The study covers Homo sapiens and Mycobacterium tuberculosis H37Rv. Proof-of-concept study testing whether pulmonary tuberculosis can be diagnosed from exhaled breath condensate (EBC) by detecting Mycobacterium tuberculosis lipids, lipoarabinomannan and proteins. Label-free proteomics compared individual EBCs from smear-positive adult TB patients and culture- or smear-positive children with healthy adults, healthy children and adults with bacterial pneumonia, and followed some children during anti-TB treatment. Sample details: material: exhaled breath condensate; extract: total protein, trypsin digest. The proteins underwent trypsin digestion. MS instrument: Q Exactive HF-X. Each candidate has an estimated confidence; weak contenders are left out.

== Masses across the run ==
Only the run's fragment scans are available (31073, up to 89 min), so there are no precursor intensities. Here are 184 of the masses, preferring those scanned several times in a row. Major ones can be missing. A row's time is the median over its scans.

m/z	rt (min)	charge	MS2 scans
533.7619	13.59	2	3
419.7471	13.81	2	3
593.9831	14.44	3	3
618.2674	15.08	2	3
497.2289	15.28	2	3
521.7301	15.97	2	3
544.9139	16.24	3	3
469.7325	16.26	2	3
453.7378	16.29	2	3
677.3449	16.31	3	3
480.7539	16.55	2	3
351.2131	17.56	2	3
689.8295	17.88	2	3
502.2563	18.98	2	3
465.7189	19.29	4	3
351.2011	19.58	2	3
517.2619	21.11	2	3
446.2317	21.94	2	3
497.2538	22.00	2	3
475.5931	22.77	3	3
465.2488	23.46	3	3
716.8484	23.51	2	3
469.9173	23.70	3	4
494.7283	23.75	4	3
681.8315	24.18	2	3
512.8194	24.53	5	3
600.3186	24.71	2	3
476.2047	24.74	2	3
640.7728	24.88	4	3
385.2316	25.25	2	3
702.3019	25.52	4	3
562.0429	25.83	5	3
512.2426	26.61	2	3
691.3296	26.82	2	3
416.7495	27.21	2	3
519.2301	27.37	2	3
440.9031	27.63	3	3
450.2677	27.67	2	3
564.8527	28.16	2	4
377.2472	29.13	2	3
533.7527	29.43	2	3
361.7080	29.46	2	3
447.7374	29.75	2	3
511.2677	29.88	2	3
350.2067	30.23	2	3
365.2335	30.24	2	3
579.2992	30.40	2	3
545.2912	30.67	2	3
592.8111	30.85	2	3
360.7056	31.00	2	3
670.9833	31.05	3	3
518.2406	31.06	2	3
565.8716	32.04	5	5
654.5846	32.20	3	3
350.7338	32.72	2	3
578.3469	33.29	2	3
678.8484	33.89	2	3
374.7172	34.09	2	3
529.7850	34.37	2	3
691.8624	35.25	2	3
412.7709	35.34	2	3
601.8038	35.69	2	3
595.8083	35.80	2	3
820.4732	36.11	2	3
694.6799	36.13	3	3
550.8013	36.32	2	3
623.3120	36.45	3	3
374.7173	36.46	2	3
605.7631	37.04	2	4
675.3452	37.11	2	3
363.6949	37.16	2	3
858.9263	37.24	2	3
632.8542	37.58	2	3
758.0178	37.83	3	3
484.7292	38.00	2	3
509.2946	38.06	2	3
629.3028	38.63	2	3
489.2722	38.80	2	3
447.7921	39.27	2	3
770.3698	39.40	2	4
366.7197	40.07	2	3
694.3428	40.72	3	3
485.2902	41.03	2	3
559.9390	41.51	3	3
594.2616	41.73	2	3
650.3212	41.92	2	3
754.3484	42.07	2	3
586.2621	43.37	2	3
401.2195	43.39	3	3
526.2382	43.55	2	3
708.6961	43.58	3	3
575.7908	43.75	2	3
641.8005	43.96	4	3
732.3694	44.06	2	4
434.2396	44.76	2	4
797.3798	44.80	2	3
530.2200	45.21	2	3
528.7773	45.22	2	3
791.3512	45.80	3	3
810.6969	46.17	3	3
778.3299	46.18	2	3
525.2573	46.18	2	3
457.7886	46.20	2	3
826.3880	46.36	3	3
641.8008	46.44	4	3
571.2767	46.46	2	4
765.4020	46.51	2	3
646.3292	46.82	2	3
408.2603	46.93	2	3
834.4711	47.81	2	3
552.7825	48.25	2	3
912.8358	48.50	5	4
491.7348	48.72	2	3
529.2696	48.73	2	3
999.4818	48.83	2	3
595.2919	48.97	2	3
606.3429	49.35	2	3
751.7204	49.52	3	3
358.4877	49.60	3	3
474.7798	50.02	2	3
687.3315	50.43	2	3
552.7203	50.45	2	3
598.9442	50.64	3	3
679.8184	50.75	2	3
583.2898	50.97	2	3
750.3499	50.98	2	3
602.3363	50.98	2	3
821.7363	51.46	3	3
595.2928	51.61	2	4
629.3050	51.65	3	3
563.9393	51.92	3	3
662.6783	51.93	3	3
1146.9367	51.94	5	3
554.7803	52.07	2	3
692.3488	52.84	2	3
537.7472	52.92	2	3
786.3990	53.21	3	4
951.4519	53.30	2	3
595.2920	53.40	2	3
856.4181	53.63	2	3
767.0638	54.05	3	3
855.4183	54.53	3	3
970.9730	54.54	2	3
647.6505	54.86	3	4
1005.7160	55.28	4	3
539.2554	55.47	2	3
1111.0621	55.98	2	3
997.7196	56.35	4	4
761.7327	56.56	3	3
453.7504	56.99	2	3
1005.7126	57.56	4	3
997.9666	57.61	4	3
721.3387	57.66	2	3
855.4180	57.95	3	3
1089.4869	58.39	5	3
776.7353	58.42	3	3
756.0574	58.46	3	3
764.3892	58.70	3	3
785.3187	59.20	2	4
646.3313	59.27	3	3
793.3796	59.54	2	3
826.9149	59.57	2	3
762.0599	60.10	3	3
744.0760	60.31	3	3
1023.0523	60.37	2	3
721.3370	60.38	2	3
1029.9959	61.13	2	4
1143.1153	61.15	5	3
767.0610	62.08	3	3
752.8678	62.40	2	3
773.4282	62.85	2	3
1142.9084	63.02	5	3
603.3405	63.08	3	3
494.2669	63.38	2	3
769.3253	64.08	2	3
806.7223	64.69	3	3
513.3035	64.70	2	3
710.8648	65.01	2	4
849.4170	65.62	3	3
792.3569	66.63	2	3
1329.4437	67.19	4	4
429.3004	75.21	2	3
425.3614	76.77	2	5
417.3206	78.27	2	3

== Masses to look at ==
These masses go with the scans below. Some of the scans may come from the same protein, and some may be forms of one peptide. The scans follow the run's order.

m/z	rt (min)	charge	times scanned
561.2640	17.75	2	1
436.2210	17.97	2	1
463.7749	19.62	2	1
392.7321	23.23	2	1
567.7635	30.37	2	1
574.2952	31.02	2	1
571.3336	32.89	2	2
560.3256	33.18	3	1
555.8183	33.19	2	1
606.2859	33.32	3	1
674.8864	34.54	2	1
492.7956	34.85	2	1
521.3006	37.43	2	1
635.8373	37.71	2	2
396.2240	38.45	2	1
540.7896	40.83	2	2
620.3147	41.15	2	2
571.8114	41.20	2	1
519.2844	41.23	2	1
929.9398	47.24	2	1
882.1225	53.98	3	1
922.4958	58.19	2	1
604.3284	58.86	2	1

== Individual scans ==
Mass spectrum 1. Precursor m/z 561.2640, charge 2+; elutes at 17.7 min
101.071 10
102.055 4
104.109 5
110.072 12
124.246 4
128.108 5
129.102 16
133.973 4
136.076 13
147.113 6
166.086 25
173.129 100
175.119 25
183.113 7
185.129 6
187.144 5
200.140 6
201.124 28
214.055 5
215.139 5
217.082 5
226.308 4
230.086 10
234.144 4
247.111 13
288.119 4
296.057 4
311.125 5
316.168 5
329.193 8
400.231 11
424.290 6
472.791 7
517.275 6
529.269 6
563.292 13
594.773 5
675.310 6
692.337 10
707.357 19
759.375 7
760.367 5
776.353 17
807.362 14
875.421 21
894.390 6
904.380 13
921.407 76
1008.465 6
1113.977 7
Best match: TVNDEYAGPR - 0.99
What each peak is:
  102.055 immonium E
  136.076 immonium Y
  173.129 a(2)+
  175.119 y(1)+
  183.113 b(2)-H2O+
  201.124 b(2)+
  329.193 y(3)+
  400.231 y(4)+
  563.292 y(5)+
  675.310 y(6)-NH3+
  692.337 y(6)+
  807.362 y(7)+
  904.380 y(8)-NH3+
  921.407 y(8)+

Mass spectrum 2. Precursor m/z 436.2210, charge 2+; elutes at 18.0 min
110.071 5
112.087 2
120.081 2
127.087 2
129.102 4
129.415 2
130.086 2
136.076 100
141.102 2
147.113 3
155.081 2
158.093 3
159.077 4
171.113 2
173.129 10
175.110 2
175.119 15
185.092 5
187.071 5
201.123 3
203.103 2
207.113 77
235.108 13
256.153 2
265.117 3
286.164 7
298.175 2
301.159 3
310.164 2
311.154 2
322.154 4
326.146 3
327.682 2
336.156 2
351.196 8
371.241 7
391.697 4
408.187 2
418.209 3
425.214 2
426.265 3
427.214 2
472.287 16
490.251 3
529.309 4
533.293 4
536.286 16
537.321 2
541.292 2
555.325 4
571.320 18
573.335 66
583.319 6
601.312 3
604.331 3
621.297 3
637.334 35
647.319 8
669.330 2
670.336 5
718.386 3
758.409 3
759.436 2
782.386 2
Best match: AYTTLM(ox)R - 0.95
What each peak is:
  112.087 immonium R-NH3
  136.076 immonium Y
  158.093 y(1)-NH3+
  175.119 y(1)+
  185.092 int(TT-H2O)
  203.103 int(TT)
  207.113 a(2)+
  235.108 b(2)+
  265.117 int(YT)
  310.164 y(5)-H2O++
  322.154 y(2)+
  336.156 b(3)+
  371.241 y(3)-CH4SO+
  391.697 y(6)-H2O++
  418.209 y(3)-NH3+
  427.214 precursor-H2O++
  472.287 y(4)-CH4SO+
  536.286 y(4)+
  573.335 y(5)-CH4SO+
  637.334 y(5)+
  782.386 y(6)-H2O+

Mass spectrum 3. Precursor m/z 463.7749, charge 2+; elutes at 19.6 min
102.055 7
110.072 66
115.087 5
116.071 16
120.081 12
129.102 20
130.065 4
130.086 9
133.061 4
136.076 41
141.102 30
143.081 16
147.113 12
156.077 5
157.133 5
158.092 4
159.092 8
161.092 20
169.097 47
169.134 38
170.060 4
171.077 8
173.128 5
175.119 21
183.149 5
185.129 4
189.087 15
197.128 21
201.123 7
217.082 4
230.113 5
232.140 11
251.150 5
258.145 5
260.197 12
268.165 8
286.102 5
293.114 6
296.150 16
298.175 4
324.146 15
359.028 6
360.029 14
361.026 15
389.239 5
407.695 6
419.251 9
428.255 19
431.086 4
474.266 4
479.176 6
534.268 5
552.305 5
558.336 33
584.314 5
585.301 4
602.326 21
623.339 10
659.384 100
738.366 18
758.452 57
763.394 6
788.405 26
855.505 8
Best match: APVTGVQVR - 0.98
What each peak is:
  141.102 a(2)+
  158.092 y(1)-NH3+
  169.097 b(2)+
  175.119 y(1)+
  258.145 int(VTG)
  268.165 b(3)+
  298.175 int(PVT)
  419.251 y(8)-H2O++
  428.255 y(8)++
  558.336 y(5)+
  659.384 y(6)+
  758.452 y(7)+
  855.505 y(8)+

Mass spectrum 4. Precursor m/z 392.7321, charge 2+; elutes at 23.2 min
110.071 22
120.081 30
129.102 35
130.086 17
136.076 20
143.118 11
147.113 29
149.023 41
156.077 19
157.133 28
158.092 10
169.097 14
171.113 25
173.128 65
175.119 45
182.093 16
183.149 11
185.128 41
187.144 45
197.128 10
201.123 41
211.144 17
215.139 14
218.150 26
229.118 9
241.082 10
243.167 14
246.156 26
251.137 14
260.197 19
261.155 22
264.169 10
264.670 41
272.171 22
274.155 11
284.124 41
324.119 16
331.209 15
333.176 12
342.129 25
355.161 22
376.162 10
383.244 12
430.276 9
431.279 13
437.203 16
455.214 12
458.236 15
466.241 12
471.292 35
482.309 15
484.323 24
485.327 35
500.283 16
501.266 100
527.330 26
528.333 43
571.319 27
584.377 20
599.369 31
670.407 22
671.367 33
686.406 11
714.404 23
Best match: LGLPADAK - 0.99
What each peak is:
  129.102 y(1)-H2O+
  130.086 y(1)-NH3+
  143.118 a(2)+
  147.113 y(1)+
  171.113 b(2)+
  201.123 y(2)-NH3+
  218.150 y(2)+
  251.137 y(5)++
  284.124 int(PAD)
  333.176 y(3)+
  355.161 int(PADA)
  501.266 y(5)+
  671.367 y(7)+

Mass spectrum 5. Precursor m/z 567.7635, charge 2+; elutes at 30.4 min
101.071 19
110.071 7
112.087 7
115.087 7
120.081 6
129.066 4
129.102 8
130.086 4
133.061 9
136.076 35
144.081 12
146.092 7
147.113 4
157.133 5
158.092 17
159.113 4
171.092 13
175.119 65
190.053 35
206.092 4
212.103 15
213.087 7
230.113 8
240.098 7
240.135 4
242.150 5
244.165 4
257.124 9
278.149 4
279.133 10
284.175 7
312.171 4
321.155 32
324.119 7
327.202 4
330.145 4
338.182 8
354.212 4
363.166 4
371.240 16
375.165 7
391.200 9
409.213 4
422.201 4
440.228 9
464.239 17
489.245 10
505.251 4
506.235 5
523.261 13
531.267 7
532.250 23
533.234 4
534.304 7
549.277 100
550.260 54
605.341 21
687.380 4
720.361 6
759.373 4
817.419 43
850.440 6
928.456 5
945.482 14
Best match: (ac)-M(ox)QPDAYPVR - 0.99
What each peak is:
  101.071 immonium Q
  112.087 immonium R-NH3
  136.076 immonium Y
  158.092 y(1)-NH3+
  175.119 y(1)+
  190.053 b(1)+
  354.212 y(3)-NH3+
  371.240 y(3)+
  409.213 y(7)++
  464.239 y(8)-H2O++
  534.304 y(4)+
  605.341 y(5)+
  720.361 y(6)+
  817.419 y(7)+
  928.456 y(8)-NH3+
  945.482 y(8)+

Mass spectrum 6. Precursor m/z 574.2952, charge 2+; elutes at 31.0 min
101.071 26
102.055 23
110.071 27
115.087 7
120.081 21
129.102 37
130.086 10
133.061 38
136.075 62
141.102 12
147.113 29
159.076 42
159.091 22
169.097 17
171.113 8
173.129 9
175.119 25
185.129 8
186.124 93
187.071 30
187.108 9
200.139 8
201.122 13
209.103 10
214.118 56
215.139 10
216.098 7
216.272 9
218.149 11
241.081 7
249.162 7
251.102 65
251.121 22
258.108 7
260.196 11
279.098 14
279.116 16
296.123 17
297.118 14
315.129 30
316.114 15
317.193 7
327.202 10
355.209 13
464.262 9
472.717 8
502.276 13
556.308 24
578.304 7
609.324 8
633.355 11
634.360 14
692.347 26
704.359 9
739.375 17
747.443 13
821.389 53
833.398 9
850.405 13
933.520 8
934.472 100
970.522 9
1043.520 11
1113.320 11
Best match: NVLENNFAAR - 0.99
What each peak is:
  102.055 immonium E
  120.081 immonium F
  175.119 y(1)+
  186.124 a(2)+
  214.118 b(2)+
  317.193 y(3)+
  327.202 b(3)+
  464.262 y(4)+
  578.304 y(5)+
  692.347 y(6)+
  821.389 y(7)+
  934.472 y(8)+

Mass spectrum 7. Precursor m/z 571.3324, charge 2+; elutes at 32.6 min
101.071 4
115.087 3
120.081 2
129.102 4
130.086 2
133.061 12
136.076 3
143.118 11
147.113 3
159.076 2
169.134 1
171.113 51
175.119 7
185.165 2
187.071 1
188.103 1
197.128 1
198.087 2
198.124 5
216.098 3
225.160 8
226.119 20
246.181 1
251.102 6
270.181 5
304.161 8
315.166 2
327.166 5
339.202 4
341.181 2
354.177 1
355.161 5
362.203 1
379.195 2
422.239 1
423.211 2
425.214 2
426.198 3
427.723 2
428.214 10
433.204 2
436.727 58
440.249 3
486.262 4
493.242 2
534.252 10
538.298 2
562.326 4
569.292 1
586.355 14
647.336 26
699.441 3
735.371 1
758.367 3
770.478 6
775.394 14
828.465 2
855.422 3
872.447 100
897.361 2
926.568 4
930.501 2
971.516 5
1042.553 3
Best match: QSGVALPGSVVK - 0.90
What each peak is:
  101.071 a(1)+
  129.102 y(1)-H2O+
  130.086 y(1)-NH3+
  147.113 y(1)+
  188.103 a(2)+
  198.087 b(2)-H2O+
  216.098 b(2)+
  246.181 y(2)+
  354.177 b(4)-H2O+
  355.161 b(4)-NH3+
  425.214 b(5)-H2O+
  426.198 b(5)-NH3+
  538.298 b(6)-H2O+
  562.326 precursor-H2O++
  586.355 y(6)+
  699.441 y(7)+
  770.478 y(8)+
  926.568 y(10)+
Further peaks fit a co-eluting peptide: VAVPQLTEER/2 at m/z 571.31, with b(2)+ 171.113, y(1)+ 175.119, b(3)+ 270.181, y(2)+ 304.161, y(3)+ 433.204, y(4)+ 534.252, y(5)+ 647.336, y(6)+ 775.394, y(7)+ 872.447, y(8)+ 971.516, y(9)+ 1042.553

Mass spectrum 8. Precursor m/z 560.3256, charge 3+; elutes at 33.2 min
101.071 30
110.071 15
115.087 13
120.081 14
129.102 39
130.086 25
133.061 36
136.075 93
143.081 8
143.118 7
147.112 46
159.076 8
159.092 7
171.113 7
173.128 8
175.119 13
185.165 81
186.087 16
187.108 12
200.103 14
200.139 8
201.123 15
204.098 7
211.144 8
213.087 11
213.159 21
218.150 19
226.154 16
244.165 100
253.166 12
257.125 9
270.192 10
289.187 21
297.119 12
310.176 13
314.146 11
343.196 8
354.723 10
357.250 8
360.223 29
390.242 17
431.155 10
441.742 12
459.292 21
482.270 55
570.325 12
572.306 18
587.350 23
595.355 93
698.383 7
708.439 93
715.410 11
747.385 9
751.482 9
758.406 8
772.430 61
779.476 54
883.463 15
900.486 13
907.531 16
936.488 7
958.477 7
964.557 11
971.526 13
Best match: LRPDILAQGQQVAAAK - 0.99
What each peak is:
  101.071 immonium Q
  115.087 int(AA-CO)
  129.102 y(1)-H2O+
  130.086 y(1)-NH3+
  143.081 int(AA)
  143.118 int(VA-CO)
  147.112 y(1)+
  171.113 int(VA)
  175.119 b(3)-H2O++
  186.087 int(QG)
  200.103 int(AQ)
  200.139 y(2)-H2O+
  201.123 y(2)-NH3+
  213.087 int(PD)
  218.150 y(2)+
  253.166 b(2)-NH3+
  257.125 int(QQ)
  270.192 b(2)+
  289.187 y(3)+
  314.146 int(QGQ)
  343.196 y(4)-NH3+
  354.723 b(6)++
  360.223 y(4)+
  390.242 b(7)++
  459.292 y(5)+
  482.270 b(4)+
  570.325 y(6)-NH3+
  587.350 y(6)+
  595.355 b(5)+
  698.383 y(7)-NH3+
  708.439 b(6)+
  715.410 y(7)+
  751.482 a(7)+
  772.430 y(8)+
  779.476 b(7)+
  883.463 y(9)-NH3+
  900.486 y(9)+
  907.531 b(8)+
  964.557 b(9)+
  971.526 y(10)+

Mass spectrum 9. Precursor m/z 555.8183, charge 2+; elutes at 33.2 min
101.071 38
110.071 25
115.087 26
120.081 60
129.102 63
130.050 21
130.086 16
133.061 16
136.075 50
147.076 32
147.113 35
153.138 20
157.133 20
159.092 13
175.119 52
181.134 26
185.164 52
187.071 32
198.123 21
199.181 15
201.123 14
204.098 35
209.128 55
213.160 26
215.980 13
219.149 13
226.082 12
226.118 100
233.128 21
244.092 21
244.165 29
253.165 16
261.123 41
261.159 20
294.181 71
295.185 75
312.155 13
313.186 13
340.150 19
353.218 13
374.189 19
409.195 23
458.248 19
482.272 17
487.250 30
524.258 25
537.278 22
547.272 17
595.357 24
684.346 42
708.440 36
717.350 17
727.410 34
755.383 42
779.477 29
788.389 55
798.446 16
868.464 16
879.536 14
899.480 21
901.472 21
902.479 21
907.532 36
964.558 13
Compared with scan 8, the neutral mass is about 568.33 Da lighter. Recurring here: scan 8's b(4)+, b(5)+, b(6)+, b(7)+, b(8)+ and b(9)+. Shifted by that mass: that scan's y(7)+ to 147.076 (y(1)+ here), y(8)+ to 204.098 (y(2)+ here).
Best match: LRPDILAQGQ - 0.99
What each peak is:
  101.071 immonium Q
  130.050 y(1)-NH3+
  147.076 y(1)+
  187.071 y(2)-NH3+
  204.098 y(2)+
  253.165 b(2)-NH3+
  482.272 b(4)+
  595.357 b(5)+
  708.440 b(6)+
  779.477 b(7)+
  879.536 a(8)+
  907.532 b(8)+
  964.558 b(9)+

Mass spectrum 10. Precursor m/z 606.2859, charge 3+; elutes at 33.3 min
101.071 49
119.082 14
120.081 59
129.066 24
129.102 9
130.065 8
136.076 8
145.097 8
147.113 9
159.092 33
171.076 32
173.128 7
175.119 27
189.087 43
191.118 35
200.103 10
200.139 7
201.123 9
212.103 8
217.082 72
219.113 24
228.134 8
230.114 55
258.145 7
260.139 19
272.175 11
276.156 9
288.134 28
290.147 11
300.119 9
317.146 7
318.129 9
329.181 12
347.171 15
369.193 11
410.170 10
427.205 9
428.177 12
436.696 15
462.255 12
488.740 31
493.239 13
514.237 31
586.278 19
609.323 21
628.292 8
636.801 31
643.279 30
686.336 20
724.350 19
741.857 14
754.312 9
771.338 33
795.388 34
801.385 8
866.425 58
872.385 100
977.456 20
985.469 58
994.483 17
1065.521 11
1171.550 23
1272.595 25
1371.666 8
Best match: TDTQVTWLTQESHDR - 0.99
What each peak is:
  101.071 immonium Q
  159.092 immonium W
  173.128 int(VT-CO)
  175.119 y(1)+
  189.087 a(2)+
  200.139 int(QV-CO)
  201.123 int(VT)
  212.103 int(TQ-H2O)
  217.082 b(2)+
  228.134 int(QV)
  230.114 int(TQ)
  260.139 int(TW-CO)
  288.134 int(TW)
  290.147 y(2)+
  300.119 b(3)-H2O+
  318.129 b(3)+
  329.181 int(TQV)
  427.205 y(3)+
  428.177 b(4)-H2O+
  436.696 y(7)++
  493.239 y(8)++
  514.237 y(4)+
  586.278 y(9)++
  628.292 b(6)-H2O+
  636.801 y(10)++
  643.279 y(5)+
  686.336 y(11)++
  741.857 y(12)-NH3++
  754.312 y(6)-NH3+
  771.338 y(6)+
  872.385 y(7)+
  985.469 y(8)+
  1171.550 y(9)+
  1272.595 y(10)+
  1371.666 y(11)+
Further peaks fit a co-eluting peptide: FAQAADFSVEK/2 at m/z 606.80, with y(1)+ 147.113, b(2)+ 219.113, y(2)+ 276.156, b(3)+ 347.171, y(4)+ 462.255, y(5)+ 609.323, y(6)+ 724.350, y(7)+ 795.388, y(8)+ 866.425, y(9)+ 994.483, y(10)+ 1065.521

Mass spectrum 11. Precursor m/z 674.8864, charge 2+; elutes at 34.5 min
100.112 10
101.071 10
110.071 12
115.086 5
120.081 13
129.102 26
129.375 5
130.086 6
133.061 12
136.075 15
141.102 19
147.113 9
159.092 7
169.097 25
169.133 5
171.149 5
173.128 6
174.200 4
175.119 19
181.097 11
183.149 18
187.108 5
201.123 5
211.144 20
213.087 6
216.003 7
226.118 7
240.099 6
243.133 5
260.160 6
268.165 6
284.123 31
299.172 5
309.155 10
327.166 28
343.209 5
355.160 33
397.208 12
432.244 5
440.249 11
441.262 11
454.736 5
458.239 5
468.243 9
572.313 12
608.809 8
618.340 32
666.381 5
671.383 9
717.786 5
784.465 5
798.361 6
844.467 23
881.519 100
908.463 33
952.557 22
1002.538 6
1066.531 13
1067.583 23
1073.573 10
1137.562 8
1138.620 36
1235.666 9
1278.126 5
Best match: IPADAPLVQTPAR - 0.99
What each peak is:
  101.071 immonium Q
  141.102 int(PA-CO)
  169.097 int(PA)
  175.119 y(1)+
  183.149 a(2)+
  211.144 b(2)+
  284.123 int(PAD)
  309.155 int(QTP-H2O)
  327.166 int(QTP)
  343.209 y(3)+
  355.160 int(PADA)
  397.208 b(4)+
  440.249 a(5)+
  441.262 y(8)++
  468.243 b(5)+
  572.313 y(5)+
  618.340 y(12)++
  671.383 y(6)+
  784.465 y(7)+
  881.519 y(8)+
  952.557 y(9)+
  1067.583 y(10)+
  1138.620 y(11)+
  1235.666 y(12)+

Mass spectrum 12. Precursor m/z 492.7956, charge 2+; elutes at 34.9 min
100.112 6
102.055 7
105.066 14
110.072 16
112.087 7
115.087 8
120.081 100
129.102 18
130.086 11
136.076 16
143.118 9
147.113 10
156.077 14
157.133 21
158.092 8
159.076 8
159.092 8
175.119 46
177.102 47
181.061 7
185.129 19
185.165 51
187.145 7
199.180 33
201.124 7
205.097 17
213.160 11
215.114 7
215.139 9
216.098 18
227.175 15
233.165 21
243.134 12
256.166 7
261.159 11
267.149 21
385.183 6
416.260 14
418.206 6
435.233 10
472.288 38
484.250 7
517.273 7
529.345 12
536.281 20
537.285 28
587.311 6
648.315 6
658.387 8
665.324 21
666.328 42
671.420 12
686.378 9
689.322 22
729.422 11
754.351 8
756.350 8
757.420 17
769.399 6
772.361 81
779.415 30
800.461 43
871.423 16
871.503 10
Best match: IAAAEIGALR - 0.99
What each peak is:
  102.055 immonium E
  112.087 immonium R-NH3
  157.133 a(2)+
  158.092 y(1)-NH3+
  175.119 y(1)+
  185.129 b(2)+
  256.166 b(3)+
  416.260 y(4)+
  529.345 y(5)+
  658.387 y(6)+
  729.422 y(7)+
  800.461 y(8)+
  871.503 y(9)+

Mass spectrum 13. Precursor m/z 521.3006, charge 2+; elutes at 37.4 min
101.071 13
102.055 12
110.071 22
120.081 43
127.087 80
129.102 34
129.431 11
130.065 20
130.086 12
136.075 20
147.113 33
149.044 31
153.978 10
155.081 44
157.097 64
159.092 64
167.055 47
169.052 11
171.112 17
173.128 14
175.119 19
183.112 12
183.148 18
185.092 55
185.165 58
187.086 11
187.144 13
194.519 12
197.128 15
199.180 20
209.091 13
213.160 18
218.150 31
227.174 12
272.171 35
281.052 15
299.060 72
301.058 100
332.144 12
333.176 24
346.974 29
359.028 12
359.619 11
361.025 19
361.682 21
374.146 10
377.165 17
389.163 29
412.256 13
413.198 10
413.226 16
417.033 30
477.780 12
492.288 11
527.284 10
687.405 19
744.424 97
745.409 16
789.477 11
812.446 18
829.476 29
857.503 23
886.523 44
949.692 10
Best match: SPLGGALIDAK - 0.99
What each peak is:
  129.102 y(1)-H2O+
  130.086 y(1)-NH3+
  147.113 y(1)+
  157.097 a(2)+
  185.092 b(2)+
  218.150 y(2)+
  333.176 y(3)+
  477.780 y(10)++
  687.405 y(7)+
  744.424 y(8)+
  857.503 y(9)+

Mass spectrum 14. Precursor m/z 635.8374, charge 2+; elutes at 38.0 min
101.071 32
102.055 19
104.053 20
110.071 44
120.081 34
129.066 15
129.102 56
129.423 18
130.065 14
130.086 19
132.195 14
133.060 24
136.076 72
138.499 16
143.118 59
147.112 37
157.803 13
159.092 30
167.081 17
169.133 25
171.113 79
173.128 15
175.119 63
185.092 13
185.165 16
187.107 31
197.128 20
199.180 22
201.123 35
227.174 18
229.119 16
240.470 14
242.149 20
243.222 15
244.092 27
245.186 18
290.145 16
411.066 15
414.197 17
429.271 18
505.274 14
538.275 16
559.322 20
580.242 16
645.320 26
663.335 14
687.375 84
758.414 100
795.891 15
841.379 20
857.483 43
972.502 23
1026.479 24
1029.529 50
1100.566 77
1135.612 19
Best match: AVAGDVAGAAEALR - 0.90
What each peak is:
  102.055 immonium E
  143.118 a(2)+
  171.113 b(2)+
  175.119 y(1)+
  242.149 b(3)+
  244.092 int(AGD)
  414.197 b(5)+
  559.322 y(5)+
  687.375 y(7)+
  758.414 y(8)+
  857.483 y(9)+
  972.502 y(10)+
  1029.529 y(11)+
  1100.566 y(12)+

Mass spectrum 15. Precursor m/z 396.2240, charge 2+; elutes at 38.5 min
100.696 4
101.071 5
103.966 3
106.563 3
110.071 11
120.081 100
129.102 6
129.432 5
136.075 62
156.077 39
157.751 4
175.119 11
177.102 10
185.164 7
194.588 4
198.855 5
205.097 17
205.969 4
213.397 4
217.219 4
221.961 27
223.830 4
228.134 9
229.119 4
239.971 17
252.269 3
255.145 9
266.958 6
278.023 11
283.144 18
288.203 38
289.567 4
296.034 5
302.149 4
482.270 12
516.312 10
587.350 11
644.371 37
Best match: FGALDLR - 0.80
What each peak is:
  120.081 immonium F
  175.119 y(1)+
  177.102 a(2)+
  205.097 b(2)+
  229.119 int(LD)
  288.203 y(2)+
  516.312 y(4)+
  587.350 y(5)+
  644.371 y(6)+

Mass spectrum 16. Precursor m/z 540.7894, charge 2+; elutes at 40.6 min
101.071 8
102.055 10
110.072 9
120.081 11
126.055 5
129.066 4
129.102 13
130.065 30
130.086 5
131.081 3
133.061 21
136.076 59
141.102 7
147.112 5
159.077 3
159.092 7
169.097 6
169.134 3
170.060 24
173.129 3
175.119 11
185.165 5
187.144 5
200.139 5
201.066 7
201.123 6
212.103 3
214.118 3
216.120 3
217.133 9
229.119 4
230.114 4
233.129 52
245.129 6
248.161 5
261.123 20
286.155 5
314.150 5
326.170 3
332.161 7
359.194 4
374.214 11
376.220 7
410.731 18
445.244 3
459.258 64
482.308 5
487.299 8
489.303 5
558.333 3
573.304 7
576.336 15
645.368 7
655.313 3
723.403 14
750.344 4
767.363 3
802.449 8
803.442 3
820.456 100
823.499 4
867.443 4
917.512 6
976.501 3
Best match: YPPFSLQTK - 0.99
What each peak is:
  101.071 immonium Q
  120.081 immonium F
  129.102 y(1)-H2O+
  130.086 y(1)-NH3+
  136.076 immonium Y
  147.112 y(1)+
  173.129 int(SL-CO)
  201.123 int(SL)
  212.103 int(QT-H2O)
  217.133 int(PF-CO)
  230.114 int(QT)
  233.129 a(2)+
  245.129 int(PF)
  248.161 y(2)+
  261.123 b(2)+
  314.150 int(PFS-H2O)
  332.161 int(PFS)
  359.194 y(3)-NH3+
  376.220 y(3)+
  410.731 y(7)++
  445.244 int(PFSL)
  459.258 y(8)++
  489.303 y(4)+
  573.304 int(PFSLQ)
  576.336 y(5)+
  723.403 y(6)+
  802.449 y(7)-H2O+
  820.456 y(7)+
  917.512 y(8)+
Further peaks fit a co-eluting peptide: SATQAAAATAESALGAAR/3 at m/z 539.94, with b(2)+ 159.077, y(1)+ 175.119, y(4)+ 374.214, y(5)+ 487.299, y(6)+ 558.333, y(7)+ 645.368

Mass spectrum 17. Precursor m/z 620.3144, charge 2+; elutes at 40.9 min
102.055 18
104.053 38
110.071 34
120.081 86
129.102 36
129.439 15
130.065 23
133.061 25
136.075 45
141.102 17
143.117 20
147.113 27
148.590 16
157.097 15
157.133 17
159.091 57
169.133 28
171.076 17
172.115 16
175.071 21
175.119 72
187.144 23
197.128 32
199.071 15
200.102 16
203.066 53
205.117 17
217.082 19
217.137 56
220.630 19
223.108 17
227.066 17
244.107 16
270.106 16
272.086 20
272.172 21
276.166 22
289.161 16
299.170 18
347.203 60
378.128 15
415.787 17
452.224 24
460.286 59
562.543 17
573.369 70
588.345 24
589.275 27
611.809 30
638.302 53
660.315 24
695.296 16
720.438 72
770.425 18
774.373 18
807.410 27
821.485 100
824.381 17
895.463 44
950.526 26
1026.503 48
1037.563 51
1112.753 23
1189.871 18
Best match: SDSETFLIATR - 0.99
What each peak is:
  102.055 immonium E
  120.081 immonium F
  175.071 a(2)+
  175.119 y(1)+
  203.066 b(2)+
  272.086 b(3)-H2O+
  276.166 y(2)+
  347.203 y(3)+
  460.286 y(4)+
  573.369 y(5)+
  720.438 y(6)+
  821.485 y(7)+
  950.526 y(8)+
  1037.563 y(9)+

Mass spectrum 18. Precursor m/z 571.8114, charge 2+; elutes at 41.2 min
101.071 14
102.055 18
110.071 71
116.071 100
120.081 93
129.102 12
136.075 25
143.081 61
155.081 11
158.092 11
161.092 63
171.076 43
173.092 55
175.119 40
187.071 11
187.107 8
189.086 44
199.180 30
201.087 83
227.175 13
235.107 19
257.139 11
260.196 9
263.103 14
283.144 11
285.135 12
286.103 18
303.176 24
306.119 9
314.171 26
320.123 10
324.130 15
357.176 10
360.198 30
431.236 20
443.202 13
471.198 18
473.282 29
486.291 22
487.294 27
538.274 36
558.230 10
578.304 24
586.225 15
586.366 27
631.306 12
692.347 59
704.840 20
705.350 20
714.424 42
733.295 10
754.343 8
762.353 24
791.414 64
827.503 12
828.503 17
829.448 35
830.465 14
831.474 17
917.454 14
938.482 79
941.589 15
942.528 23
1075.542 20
Best match: AELDQLIANR - 0.99
What each peak is:
  101.071 immonium Q
  102.055 immonium E
  158.092 y(1)-NH3+
  173.092 a(2)+
  175.119 y(1)+
  201.087 b(2)+
  314.171 b(3)+
  357.176 int(LDQ)
  360.198 y(3)+
  473.282 y(4)+
  586.366 y(5)+
  714.424 y(6)+
  829.448 y(7)+
  942.528 y(8)+

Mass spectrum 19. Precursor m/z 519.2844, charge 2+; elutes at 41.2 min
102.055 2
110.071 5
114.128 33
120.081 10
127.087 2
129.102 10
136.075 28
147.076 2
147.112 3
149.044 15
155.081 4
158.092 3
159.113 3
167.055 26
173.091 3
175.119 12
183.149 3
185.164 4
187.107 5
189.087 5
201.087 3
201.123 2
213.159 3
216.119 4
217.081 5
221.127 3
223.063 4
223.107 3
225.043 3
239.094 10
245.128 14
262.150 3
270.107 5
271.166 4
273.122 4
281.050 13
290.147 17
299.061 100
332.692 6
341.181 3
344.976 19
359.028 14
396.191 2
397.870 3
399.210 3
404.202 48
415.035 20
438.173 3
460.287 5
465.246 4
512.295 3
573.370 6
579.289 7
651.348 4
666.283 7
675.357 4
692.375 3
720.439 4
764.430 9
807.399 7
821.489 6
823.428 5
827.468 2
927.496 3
Relative to scan 17, this peptide measures about 202.06 Da lighter. Shared peaks include that scan's y(1)+, y(4)+, y(5)+, y(6)+ and y(7)+.
Best match: SETFLIATR - 0.85
What each peak is:
  102.055 immonium E
  120.081 immonium F
  158.092 y(1)-NH3+
  175.119 y(1)+
  189.087 a(2)+
  217.081 b(2)+
  460.287 y(4)+
  573.370 y(5)+
  720.439 y(6)+
  821.489 y(7)+

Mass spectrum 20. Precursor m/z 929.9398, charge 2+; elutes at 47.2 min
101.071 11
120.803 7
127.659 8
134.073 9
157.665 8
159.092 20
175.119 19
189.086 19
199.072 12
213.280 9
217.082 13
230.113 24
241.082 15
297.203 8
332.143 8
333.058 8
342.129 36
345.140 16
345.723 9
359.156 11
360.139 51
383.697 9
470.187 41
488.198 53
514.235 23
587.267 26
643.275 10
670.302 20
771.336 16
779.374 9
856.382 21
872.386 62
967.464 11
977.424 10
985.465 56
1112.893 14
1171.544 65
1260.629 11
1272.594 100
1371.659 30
Against scan 10, the neutral mass is about 42.03 Da heavier. Recurring here: scan 10's y(4)+, y(5)+, y(6)+, y(7)+, y(8)+, y(9)+, y(10)+ and y(11)+.
Best match: (ac)-TDTQVTWLTQESHDR - 0.90
What each peak is:
  101.071 immonium Q
  159.092 immonium W
  175.119 y(1)+
  189.086 int(DT-CO)
  199.072 int(DT-H2O)
  217.082 int(DT)
  230.113 int(TQ)
  241.082 b(2)-H2O+
  332.143 a(3)+
  342.129 b(3)-H2O+
  345.140 int(DTQ)
  359.156 int(TQE)
  360.139 b(3)+
  470.187 b(4)-H2O+
  488.198 b(4)+
  514.235 y(4)+
  587.267 b(5)+
  643.275 y(5)+
  670.302 b(6)-H2O+
  771.336 y(6)+
  856.382 b(7)-H2O+
  872.386 y(7)+
  967.464 y(8)-H2O+
  985.465 y(8)+
  1171.544 y(9)+
  1272.594 y(10)+
  1371.659 y(11)+

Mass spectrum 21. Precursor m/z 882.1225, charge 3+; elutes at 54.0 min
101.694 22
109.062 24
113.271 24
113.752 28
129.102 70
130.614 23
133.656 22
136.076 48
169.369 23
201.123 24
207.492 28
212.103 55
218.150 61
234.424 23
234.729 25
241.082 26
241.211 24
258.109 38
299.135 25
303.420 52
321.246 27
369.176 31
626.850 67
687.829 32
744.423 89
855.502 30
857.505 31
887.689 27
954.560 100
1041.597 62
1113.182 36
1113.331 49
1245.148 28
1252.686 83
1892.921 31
Relative to scan 13, this peptide measures about 1602.76 Da heavier. The peaks in common include scan 13's y(2)+, y(8)+ and y(9)+.
Best match: QEGVSDGKLEVYSPNSPLGGALIDAK - 0.90
What each peak is:
  129.102 y(1)-H2O+
  136.076 immonium Y
  201.123 y(2)-NH3+
  212.103 int(PN)
  218.150 y(2)+
  241.082 b(2)-NH3+
  258.109 b(2)+
  299.135 int(SPN)
  626.850 y(13)++
  687.829 b(13)-H2O++
  744.423 y(8)+
  857.505 y(9)+
  954.560 y(10)+
  1041.597 y(11)+
  1252.686 y(13)+

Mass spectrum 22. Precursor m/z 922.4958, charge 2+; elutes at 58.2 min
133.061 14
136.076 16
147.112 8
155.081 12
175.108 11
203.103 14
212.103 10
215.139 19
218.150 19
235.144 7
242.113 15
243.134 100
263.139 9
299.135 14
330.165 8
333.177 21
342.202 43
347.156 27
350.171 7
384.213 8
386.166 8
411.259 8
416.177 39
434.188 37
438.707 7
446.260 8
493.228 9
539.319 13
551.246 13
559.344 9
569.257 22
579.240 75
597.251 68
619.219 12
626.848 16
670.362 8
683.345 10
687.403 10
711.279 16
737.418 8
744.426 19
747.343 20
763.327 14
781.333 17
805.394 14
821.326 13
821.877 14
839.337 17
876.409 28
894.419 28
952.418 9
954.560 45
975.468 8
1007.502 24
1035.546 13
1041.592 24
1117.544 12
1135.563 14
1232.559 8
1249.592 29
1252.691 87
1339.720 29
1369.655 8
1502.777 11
Relative to scan 21, the neutral mass is about 800.37 Da lighter. Recurring here: that scan's y(2)+, y(8)+, y(10)+, y(11)+, y(13)+ and y(13)++.
Best match: LEVYSPNSPLGGALIDAK - 0.99
What each peak is:
  136.076 immonium Y
  147.112 y(1)+
  215.139 a(2)+
  218.150 y(2)+
  243.134 b(2)+
  299.135 int(SPN)
  333.177 y(3)+
  342.202 b(3)+
  350.171 int(VYS)
  386.166 int(SPNS)
  446.260 y(4)+
  559.344 y(5)+
  626.848 y(13)++
  670.362 y(14)++
  687.403 y(7)+
  744.426 y(8)+
  954.560 y(10)+
  1041.592 y(11)+
  1252.691 y(13)+
  1339.720 y(14)+
  1502.777 y(15)+

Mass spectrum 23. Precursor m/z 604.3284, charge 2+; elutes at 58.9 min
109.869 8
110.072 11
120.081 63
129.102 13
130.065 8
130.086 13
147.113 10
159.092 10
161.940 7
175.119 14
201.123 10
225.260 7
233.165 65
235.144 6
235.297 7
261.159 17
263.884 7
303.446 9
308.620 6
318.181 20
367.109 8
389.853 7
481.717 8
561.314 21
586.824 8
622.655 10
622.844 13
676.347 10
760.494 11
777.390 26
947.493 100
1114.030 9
Best match: FIGLTDTVWR - 0.99
What each peak is:
  120.081 immonium F
  159.092 immonium W
  175.119 y(1)+
  201.123 int(TV)
  233.165 a(2)+
  261.159 b(2)+
  318.181 b(3)+
  561.314 y(4)+
  676.347 y(5)+
  777.390 y(6)+
  947.493 y(8)+

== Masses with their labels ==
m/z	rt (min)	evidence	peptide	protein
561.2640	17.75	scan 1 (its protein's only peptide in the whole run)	TVNDEYAGPR	Rv0043c (rests on one peptide)
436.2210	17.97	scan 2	AYTTLM(ox)R	DUF4389 domain-containing protein (A0A066RZL1)
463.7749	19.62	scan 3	APVTGVQVR	ER-bound oxygenase mpaB/mpaB'/Rubber oxygenase catalytic domain-containing protein (O53837)
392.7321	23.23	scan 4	LGLPADAK	fba
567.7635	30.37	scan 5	(ac)-M(ox)QPDAYPVR	DUF4389 domain-containing protein (A0A066RZL1)
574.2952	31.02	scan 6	NVLENNFAAR	ER-bound oxygenase mpaB/mpaB'/Rubber oxygenase catalytic domain-containing protein (O53837)
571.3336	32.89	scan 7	QSGVALPGSVVK	greA
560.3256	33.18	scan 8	LRPDILAQGQQVAAAK	fba
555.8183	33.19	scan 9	LRPDILAQGQ	fba
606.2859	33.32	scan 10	TDTQVTWLTQESHDR	greA
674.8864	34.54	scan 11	IPADAPLVQTPAR	ER-bound oxygenase mpaB/mpaB'/Rubber oxygenase catalytic domain-containing protein (O53837)
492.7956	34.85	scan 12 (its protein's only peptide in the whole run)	IAAAEIGALR	Rv2133c (rests on one peptide)
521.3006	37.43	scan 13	SPLGGALIDAK	greA
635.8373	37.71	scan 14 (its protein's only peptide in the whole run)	AVAGDVAGAAEALR	holA (rests on one peptide)
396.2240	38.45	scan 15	FGALDLR (uncertain)	hisN, if the peptide is right
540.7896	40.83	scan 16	YPPFSLQTK	DUF4389 domain-containing protein (A0A066RZL1)
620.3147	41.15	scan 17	SDSETFLIATR	greA
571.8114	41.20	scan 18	AELDQLIANR	greA
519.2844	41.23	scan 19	SETFLIATR	greA
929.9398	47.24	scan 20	(ac)-TDTQVTWLTQESHDR	greA
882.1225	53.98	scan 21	QEGVSDGKLEVYSPNSPLGGALIDAK	greA
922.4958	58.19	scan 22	LEVYSPNSPLGGALIDAK	greA
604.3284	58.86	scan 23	FIGLTDTVWR	hisN

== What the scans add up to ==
- Scans 2, 5 and 16: 3 peptides of DUF4389 domain-containing protein (A4S10_01986, A0A066RZL1, Mycobacterium tuberculosis). These scans cover residues 1-9, 92-100 and 199-205 of its 239 residues.
- Scans 3, 6 and 11: 3 peptides of ER-bound oxygenase mpaB/mpaB'/Rubber oxygenase catalytic domain-containing protein (Rv0826, O53837, Mycobacterium tuberculosis). These scans cover residues 119-127, 216-225 and 321-333 of its 351 residues.
- Scans 4, 8 and 9: 3 peptides of Fructose-bisphosphate aldolase (fba, P9WQA3, Mycobacterium tuberculosis). These scans cover residues 222-245 of its 344 residues.
- Scans 7, 10, 13, 17, 18, 19, 20, 21 and 22: 8 peptides of Transcription elongation factor GreA (greA, P9WMT9, Mycobacterium tuberculosis). These scans cover residues 2-16, 19-28, 82-93 and 101-137 of its 164 residues.